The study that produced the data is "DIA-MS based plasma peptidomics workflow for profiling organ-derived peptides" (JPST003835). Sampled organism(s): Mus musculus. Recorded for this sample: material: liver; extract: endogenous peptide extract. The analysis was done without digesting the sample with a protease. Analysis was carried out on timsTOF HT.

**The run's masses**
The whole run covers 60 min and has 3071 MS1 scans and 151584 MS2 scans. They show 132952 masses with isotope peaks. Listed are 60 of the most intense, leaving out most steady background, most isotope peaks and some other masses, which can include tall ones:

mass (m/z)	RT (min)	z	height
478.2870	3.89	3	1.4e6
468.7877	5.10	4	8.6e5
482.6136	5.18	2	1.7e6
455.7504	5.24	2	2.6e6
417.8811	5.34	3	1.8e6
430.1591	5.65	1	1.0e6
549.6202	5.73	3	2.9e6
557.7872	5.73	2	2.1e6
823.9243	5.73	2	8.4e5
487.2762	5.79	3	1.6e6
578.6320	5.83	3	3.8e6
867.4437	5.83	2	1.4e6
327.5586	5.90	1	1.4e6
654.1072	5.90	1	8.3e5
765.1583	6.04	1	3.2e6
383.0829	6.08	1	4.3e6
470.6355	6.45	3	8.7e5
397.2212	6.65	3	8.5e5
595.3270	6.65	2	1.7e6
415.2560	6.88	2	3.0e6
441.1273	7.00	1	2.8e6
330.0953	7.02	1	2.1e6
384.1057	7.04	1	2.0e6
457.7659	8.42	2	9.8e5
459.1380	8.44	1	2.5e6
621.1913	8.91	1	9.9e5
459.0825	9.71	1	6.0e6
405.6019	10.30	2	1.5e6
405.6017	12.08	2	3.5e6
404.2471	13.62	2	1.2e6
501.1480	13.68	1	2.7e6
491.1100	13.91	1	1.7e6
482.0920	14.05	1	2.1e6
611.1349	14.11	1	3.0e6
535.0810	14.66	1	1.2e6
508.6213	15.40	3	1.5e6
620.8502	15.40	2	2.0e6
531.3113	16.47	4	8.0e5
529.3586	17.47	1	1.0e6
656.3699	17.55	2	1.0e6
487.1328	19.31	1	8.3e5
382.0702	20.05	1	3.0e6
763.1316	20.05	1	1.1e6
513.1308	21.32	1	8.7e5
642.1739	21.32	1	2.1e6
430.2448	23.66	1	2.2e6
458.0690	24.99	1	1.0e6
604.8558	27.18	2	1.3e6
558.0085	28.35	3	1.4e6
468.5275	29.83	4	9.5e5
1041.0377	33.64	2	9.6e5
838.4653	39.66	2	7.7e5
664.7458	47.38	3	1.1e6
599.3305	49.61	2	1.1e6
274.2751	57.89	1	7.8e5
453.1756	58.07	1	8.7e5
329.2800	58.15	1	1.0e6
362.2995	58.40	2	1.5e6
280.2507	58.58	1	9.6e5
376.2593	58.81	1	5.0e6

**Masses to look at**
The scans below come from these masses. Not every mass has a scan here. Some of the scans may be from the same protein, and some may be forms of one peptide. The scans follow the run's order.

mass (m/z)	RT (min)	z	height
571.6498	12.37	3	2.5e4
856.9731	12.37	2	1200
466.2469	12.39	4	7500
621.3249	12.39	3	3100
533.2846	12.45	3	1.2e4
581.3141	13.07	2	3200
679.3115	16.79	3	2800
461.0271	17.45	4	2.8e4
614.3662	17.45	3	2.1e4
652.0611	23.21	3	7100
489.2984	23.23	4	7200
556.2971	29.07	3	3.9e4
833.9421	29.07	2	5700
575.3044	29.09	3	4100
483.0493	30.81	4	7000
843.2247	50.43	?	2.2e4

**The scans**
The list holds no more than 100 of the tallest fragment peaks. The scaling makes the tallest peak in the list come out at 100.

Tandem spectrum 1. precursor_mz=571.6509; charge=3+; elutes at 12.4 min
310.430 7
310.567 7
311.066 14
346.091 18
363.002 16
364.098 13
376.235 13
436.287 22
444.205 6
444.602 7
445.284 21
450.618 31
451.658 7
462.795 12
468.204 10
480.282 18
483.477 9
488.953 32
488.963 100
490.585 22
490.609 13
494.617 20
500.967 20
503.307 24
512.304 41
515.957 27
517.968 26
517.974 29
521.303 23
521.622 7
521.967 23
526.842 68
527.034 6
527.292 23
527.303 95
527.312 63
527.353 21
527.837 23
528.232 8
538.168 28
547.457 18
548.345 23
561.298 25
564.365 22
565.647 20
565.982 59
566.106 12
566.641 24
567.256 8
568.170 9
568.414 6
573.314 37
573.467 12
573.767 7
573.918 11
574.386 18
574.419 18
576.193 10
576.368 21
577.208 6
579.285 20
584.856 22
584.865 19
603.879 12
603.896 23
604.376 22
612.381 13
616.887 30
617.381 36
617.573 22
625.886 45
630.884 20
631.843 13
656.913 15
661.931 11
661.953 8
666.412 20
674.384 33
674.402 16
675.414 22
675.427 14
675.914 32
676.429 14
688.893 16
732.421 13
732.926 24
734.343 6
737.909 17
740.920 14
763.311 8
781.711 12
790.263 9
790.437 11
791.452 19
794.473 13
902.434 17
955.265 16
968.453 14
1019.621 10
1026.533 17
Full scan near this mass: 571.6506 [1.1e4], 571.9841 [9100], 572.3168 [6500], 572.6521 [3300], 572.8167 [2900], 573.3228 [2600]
Matches: {"QIRRGVTIKPTVDDD": "confident, 99%"}
Fragment matches: 346.091 -> y3-H2O, 364.098 -> y3, 462.795 -> b8++, 526.842 -> b9++, 565.647 -> precursor-H2O+++, 565.982 -> precursor-NH3+++, 616.887 -> b11-H2O++, 617.381 -> b11-NH3++, 625.886 -> b11++, 666.412 -> b12-H2O++, 675.427 -> b12++, 732.926 -> b13++, 790.437 -> b14++, 794.473 -> b7-NH3, 902.434 -> y8

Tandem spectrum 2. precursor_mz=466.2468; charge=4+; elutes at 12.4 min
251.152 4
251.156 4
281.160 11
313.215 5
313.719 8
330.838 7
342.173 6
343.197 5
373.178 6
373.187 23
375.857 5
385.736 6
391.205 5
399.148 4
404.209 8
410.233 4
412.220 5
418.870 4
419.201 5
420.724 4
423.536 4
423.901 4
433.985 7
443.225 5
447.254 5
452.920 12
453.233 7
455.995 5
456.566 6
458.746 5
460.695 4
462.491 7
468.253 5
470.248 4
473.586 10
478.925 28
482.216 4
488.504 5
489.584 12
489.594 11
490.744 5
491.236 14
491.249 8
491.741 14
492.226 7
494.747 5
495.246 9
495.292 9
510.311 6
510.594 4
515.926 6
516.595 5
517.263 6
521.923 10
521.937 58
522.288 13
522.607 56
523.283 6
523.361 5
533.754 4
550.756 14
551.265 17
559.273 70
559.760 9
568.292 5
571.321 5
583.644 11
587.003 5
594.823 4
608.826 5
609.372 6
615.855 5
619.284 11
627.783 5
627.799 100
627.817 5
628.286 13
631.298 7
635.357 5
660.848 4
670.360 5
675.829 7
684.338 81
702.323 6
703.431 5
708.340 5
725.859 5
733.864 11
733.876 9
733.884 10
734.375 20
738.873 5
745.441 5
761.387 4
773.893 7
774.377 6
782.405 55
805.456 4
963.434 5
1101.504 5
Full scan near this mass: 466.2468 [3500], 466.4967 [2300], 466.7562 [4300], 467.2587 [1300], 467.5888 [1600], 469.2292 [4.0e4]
Matches: {"(ac)-AGKPVLHHFNARGRME": "confident, 99%"}
Fragment matches: 251.152 -> internal LH, 281.160 -> b3-H2O, 373.178 -> y9+++, 418.870 -> y10+++, 419.201 -> y10+++ isotope, 456.566 -> y11+++, 489.584 -> y12+++, 490.744 -> y8++, 492.226 -> y4, 495.292 -> b5, 521.937 -> y13+++, 550.756 -> y9-NH3++, 559.273 -> y9++, 583.644 -> y15+++, 619.284 -> y10-NH3++, 627.799 -> y10++, 631.298 -> y5-NH3, 675.829 -> y11-NH3++, 684.338 -> y11++, 733.876 -> y12++, 745.441 -> b7, 773.893 -> y13-NH3++, 782.405 -> y13++, 963.434 -> y8-NH3

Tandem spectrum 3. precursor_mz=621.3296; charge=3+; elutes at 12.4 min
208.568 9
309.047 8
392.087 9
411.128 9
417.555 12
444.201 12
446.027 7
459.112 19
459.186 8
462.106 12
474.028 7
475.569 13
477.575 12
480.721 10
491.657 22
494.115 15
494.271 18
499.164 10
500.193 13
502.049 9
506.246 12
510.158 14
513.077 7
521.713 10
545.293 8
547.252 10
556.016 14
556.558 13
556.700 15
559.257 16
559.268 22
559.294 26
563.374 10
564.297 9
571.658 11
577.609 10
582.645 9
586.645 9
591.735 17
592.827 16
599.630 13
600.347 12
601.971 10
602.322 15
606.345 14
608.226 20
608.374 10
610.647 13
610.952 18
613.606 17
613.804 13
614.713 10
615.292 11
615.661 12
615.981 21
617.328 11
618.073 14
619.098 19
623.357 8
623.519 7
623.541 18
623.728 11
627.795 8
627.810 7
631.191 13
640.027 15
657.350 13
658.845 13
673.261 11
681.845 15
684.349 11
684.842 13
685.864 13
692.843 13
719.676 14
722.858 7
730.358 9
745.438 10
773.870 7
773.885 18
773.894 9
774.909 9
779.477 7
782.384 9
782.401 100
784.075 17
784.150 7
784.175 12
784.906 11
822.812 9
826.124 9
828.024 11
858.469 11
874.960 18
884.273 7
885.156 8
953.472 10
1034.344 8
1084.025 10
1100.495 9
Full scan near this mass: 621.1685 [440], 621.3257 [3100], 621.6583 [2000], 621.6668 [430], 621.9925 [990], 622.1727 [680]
Same neutral mass as scan 2, at another charge and at about the same time. Shared peaks include scan 2's b7, y9++, y10++, y11++ and y13++.
Matches: {"(ac)-AGKPVLHHFNARGRME": "fairly confident, 90%"}
Fragment matches: 559.268 -> y9++, 608.374 -> b6, 615.661 -> precursor-NH3+++, 627.795 -> y10++, 684.349 -> y11++, 685.864 -> b12++, 745.438 -> b7, 773.885 -> y13-NH3++, 782.401 -> y13++, 874.960 -> y15++, 1100.495 -> y9-NH3

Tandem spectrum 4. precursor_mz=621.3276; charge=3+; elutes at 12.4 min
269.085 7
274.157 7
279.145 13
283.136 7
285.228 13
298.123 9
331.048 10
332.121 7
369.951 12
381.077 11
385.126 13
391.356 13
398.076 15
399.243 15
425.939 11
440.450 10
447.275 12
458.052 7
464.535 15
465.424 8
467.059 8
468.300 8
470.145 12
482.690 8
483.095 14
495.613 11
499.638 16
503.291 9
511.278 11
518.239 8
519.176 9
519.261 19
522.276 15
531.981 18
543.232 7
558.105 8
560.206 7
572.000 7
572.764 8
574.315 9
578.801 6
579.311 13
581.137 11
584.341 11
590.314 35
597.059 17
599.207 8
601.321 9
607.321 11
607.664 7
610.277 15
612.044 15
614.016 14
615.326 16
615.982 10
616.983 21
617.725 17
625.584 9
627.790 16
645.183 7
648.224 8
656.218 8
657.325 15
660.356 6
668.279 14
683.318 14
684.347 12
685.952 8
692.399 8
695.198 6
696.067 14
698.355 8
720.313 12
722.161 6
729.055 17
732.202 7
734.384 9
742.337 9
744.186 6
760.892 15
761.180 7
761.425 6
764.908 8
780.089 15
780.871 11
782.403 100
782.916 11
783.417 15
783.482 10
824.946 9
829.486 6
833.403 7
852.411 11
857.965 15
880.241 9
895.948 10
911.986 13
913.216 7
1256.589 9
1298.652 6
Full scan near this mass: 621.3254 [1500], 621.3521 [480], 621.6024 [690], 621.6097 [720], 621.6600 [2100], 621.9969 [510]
The same neutral mass as scan 2, in a different charge state and at about the same time. Recurring here: scan 2's y10++, y11++ and y13++.
Matches: {"(ac)-AGKPVLHHFNARGRME": "fairly confident, 90%"}
Fragment matches: 615.326 -> precursor-H2O+++, 627.790 -> y10++, 684.347 -> y11++, 782.403 -> y13++, 783.417 -> b14-H2O++, 833.403 -> y7, 857.965 -> b15++

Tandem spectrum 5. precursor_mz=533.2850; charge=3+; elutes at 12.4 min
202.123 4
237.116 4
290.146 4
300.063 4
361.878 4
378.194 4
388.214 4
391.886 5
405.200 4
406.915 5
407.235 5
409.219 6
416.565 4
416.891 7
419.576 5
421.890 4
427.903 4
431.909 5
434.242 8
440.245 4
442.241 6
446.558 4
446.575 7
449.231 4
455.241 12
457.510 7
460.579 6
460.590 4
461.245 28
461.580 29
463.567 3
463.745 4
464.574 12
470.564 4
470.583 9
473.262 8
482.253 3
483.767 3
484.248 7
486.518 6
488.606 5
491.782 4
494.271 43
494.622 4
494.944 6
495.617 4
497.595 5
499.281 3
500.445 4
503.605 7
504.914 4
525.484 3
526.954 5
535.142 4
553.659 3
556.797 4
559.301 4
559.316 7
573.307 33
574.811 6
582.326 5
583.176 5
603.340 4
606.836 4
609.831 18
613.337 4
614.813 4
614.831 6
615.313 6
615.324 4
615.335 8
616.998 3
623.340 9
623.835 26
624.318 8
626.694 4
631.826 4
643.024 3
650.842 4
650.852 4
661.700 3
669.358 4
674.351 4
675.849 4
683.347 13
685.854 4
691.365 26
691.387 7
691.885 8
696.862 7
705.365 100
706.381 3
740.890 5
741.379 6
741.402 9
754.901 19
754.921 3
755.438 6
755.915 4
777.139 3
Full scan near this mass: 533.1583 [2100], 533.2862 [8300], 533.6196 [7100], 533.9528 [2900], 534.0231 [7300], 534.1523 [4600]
Matches: {"RTPEDRKVYTYVA": "confident, 99%"}
Fragment matches: 378.194 -> b6++, 442.241 -> b7++, 484.248 -> b4, 491.782 -> b8++, 573.307 -> b9++, 614.831 -> b10-H2O++, 615.313 -> b10-NH3++, 615.335 -> b10-H2O++ isotope, 623.835 -> b10++, 705.365 -> b11++, 754.901 -> b12++

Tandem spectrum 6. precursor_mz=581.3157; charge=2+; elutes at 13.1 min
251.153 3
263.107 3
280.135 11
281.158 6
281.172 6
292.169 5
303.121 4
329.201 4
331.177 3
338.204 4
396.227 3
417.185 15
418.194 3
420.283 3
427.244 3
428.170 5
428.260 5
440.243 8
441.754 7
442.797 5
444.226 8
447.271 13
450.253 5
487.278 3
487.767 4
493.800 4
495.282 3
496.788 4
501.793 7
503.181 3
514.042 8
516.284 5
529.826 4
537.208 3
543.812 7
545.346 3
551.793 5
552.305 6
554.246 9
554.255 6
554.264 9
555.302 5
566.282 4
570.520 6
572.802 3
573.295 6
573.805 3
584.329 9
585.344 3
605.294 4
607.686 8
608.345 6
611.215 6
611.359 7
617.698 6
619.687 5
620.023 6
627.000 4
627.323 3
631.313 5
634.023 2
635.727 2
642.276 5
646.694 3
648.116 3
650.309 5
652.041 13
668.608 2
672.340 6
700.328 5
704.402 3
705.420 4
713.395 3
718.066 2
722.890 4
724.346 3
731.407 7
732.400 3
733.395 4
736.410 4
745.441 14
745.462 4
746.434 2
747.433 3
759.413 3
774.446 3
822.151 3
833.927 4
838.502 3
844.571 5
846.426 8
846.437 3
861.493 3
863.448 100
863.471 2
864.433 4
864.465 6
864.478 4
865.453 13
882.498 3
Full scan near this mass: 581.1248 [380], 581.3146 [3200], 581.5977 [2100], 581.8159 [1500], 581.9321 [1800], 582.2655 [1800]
Matches: {"(ac)-AGKPVLHHFN": "confident, 98%"}
Fragment matches: 263.107 -> y2-NH3, 281.158 -> b3-H2O, 396.227 -> b4, 417.185 -> y3, 441.754 -> b8++, 447.271 -> internal PVLH, 487.278 -> internal VLHH, 487.767 -> y8-NH3++, 516.284 -> y9-NH3++, 554.246 -> y4, 572.802 -> precursor-NH3++, 584.329 -> internal PVLHH, 650.309 -> y5-NH3, 745.441 -> b7, 846.426 -> y7-NH3, 863.448 -> y7, 864.478 -> b8-H2O, 865.453 -> b8-NH3, 882.498 -> b8

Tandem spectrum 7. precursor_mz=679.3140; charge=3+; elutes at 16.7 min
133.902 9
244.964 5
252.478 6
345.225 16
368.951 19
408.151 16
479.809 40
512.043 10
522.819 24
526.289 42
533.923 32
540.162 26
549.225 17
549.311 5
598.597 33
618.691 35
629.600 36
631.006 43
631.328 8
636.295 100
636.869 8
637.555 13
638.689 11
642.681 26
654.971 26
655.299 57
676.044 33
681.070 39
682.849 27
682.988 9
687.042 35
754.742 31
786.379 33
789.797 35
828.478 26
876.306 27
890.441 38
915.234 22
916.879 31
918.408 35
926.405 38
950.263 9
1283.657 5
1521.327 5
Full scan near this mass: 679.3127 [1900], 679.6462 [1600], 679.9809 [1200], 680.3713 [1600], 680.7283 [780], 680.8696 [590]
Matches: no reliable match

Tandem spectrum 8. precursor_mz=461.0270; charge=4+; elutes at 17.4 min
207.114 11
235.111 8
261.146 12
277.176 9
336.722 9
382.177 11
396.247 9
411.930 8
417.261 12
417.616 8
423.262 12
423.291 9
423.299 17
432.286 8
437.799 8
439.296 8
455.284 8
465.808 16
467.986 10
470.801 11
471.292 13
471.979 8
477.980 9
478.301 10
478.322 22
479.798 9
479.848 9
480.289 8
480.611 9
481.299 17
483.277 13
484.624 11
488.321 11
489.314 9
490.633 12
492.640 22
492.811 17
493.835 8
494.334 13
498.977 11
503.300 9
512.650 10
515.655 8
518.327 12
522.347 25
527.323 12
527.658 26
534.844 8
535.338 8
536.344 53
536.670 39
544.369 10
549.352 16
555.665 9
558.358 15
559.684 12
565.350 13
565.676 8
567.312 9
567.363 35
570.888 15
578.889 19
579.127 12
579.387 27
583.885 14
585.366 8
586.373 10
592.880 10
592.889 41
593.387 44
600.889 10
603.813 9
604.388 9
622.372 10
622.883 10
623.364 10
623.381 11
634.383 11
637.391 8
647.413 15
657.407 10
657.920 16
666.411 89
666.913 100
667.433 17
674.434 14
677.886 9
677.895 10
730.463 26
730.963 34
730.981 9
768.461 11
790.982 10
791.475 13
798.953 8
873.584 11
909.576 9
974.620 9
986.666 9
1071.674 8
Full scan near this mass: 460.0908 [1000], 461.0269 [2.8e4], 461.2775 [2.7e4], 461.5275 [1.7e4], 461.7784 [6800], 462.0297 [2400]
Matches: {"SFFKPTPKRHKILLE": "confident, 99%"}
Fragment matches: 207.114 -> a2, 235.111 -> b2, 261.146 -> y2, 382.177 -> b3, 527.658 -> b13+++, 536.344 -> y13+++, 558.358 -> y9-H2O++, 565.350 -> b14+++, 567.363 -> y9++, 585.366 -> y14+++, 657.407 -> y11-H2O++, 666.411 -> y11++, 666.913 -> y11++ isotope, 677.895 -> b11++, 730.463 -> y12++, 730.963 -> y12++ isotope, 790.982 -> b13++

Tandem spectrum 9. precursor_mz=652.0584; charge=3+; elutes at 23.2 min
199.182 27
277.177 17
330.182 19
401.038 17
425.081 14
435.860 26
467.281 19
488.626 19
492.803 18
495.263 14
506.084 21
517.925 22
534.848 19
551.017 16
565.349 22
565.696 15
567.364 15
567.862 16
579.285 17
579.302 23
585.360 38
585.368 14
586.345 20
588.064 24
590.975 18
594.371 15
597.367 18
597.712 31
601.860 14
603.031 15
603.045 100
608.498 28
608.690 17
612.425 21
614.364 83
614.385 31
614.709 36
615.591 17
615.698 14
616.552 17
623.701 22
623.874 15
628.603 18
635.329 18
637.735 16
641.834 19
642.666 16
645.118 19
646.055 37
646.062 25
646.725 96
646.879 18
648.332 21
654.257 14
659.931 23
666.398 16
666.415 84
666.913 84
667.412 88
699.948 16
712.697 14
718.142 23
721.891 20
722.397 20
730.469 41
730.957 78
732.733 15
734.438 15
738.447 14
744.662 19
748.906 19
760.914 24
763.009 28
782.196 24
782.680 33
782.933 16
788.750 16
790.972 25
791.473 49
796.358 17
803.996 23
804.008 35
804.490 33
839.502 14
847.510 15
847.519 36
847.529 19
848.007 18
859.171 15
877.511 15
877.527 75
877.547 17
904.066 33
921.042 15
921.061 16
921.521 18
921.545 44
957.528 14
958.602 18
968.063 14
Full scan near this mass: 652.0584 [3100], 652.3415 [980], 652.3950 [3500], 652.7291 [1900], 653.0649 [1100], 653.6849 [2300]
Compared with scan 8, this peptide measures about 113.07 Da heavier. Shared peaks include that scan's y9++, y11++, y12++ and y14+++. Moved by the same mass, divided by the ion's charge: scan 8's b3 to 495.263 (b4 here), b11++ to 734.438 (b12++ here), b13++ to 847.519 (b14++ here).
Matches: {"LSFFKPTPKRHKILLE": "confident, 99%"}
Fragment matches: 330.182 -> b3-H2O, 495.263 -> b4, 567.364 -> y9++, 567.862 -> y9++ isotope, 585.360 -> y14+++, 601.860 -> b10++, 614.364 -> y15+++, 646.055 -> precursor-H2O+++, 666.415 -> y11++, 666.913 -> y11++ isotope, 667.412 -> y11++ 2nd isotope, 730.469 -> y12++, 734.438 -> b12++, 790.972 -> b13++, 803.996 -> y13++, 847.519 -> b14++, 877.527 -> y14++, 904.066 -> b15++, 921.042 -> y15++

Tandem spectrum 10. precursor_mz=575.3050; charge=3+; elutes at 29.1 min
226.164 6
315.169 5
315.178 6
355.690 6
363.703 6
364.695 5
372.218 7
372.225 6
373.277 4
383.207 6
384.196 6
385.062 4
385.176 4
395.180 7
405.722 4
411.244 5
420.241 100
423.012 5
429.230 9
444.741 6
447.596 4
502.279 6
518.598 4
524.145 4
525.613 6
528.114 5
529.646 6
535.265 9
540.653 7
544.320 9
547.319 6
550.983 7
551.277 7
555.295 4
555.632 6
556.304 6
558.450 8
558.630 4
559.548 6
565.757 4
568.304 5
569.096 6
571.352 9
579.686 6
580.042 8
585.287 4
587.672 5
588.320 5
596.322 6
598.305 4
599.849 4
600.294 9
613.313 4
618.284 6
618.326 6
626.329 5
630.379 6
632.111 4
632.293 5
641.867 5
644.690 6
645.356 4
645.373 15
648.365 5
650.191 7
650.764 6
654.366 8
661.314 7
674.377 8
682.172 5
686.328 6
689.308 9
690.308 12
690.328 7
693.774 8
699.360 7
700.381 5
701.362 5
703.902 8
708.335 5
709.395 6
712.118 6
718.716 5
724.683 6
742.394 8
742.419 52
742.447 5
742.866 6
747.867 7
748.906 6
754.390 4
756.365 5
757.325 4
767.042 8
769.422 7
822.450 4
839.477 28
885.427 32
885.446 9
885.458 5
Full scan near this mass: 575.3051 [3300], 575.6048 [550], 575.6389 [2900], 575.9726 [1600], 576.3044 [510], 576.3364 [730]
Matches: {"GEKWMGPVPPTANARL": "confident, 99%"}
Fragment matches: 315.169 -> b3, 385.176 -> b7-NH3++, 420.241 -> y8++, 544.320 -> y5, 632.293 -> b5, 645.373 -> y6, 661.314 -> a6, 689.308 -> b6, 742.419 -> y7, 769.422 -> y14++, 822.450 -> y8-NH3, 839.477 -> y8, 885.427 -> b8

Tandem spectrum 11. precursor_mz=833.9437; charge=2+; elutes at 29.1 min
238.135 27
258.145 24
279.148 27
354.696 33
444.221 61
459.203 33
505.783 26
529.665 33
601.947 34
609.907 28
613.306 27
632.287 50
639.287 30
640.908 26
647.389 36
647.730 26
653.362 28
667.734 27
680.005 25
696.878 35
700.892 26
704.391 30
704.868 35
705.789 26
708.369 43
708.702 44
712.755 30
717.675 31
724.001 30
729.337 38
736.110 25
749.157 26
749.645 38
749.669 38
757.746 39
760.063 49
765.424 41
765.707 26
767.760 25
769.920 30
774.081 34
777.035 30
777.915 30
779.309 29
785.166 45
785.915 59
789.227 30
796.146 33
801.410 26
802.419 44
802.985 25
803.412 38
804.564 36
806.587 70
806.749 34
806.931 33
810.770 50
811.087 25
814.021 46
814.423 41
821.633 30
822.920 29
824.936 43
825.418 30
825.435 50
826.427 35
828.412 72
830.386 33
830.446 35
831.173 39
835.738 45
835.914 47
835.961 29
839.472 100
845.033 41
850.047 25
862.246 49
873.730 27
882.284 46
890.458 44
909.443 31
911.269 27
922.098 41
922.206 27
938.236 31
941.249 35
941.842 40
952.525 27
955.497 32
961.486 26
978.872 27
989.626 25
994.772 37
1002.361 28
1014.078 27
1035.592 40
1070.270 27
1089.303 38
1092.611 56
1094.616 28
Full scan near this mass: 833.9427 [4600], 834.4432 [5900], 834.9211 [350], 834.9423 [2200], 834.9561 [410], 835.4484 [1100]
Compared with scan 10, this peptide measures about 57.02 Da lighter. The peaks in common include that scan's y8. Shifted by that mass: that scan's b3 to 258.145 (b2 here), b6 to 632.287 (b5 here), b8 to 828.412 (b7 here).
Matches: {"EKWMGPVPPTANARL": "fairly confident, 90%"}
Fragment matches: 258.145 -> b2, 444.221 -> b3, 632.287 -> b5, 729.337 -> b6, 824.936 -> precursor-H2O++, 825.435 -> precursor-NH3++, 828.412 -> b7, 839.472 -> y8, 1035.592 -> y10, 1092.611 -> y11

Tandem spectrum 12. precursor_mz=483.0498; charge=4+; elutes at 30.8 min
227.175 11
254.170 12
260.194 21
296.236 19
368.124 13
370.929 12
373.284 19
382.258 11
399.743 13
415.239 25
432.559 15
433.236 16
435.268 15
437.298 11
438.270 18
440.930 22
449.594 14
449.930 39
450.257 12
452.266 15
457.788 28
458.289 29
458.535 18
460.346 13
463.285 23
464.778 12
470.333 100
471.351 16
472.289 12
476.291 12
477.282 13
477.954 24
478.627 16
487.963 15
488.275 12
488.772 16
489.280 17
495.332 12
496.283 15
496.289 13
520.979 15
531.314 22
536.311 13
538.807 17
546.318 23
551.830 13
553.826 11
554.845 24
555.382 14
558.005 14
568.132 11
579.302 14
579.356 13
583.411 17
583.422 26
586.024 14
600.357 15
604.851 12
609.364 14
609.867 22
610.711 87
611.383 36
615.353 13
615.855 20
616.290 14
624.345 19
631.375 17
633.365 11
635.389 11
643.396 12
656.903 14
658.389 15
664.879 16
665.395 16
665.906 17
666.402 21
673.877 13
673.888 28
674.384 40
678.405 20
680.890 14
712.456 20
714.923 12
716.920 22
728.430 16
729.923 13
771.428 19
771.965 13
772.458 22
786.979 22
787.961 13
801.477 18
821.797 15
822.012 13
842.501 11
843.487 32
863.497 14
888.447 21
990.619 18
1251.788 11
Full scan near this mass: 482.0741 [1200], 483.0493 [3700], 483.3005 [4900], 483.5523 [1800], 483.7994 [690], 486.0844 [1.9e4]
Matches: {"VPRKGQYIFKEIPLLK": "confident, 99%"}
Fragment matches: 260.194 -> y2, 373.284 -> y3, 382.258 -> internal PRK, 415.239 -> b7++, 449.594 -> b11+++, 470.333 -> y4, 536.311 -> b9-H2O++, 583.422 -> y5, 600.357 -> b10-H2O++, 609.364 -> b10++, 610.711 -> y15+++, 664.879 -> b11-H2O++, 666.402 -> b6, 673.888 -> b11++, 674.384 -> b11++ isotope, 712.456 -> y6

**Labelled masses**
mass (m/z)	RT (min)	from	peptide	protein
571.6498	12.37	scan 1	QIRRGVTIKPTVDDD	Eif2s3x
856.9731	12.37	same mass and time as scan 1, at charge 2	QIRRGVTIKPTVDDD	Eif2s3x
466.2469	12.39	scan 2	(ac)-AGKPVLHHFNARGRME	Gsta13
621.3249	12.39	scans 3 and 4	(ac)-AGKPVLHHFNARGRME	Gsta13
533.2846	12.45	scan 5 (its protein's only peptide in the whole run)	RTPEDRKVYTYVA	Cul3 (rests on one peptide)
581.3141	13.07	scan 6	(ac)-AGKPVLHHFN	Gsta13
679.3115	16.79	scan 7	unknown	-
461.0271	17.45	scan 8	SFFKPTPKRHKILLE	Kynu
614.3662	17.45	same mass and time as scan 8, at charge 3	SFFKPTPKRHKILLE	Kynu
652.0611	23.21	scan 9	LSFFKPTPKRHKILLE	Kynu
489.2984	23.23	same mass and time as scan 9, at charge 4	LSFFKPTPKRHKILLE	Kynu
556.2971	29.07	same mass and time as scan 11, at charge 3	EKWMGPVPPTANARL	Gstk1
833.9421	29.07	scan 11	EKWMGPVPPTANARL	Gstk1
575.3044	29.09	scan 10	GEKWMGPVPPTANARL	Gstk1
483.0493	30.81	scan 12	VPRKGQYIFKEIPLLK	Gstk1
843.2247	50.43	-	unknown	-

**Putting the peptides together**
- Scans 2, 3, 4 and 6: 2 peptides of Glutathione S-transferase (Gsta13, Q6P8Q0). These scans cover residues 2-17 of its 223 residues.
- Scans 8 and 9: 2 peptides of Kynureninase (Kynu, Q9CXF0). These scans cover residues 146-161 of its 464 residues.
- Scans 10, 11 and 12: 3 peptides of Glutathione S-transferase kappa 1 (Gstk1, Q9DCM2). These scans cover residues 59-74 and 211-226 of its 226 residues.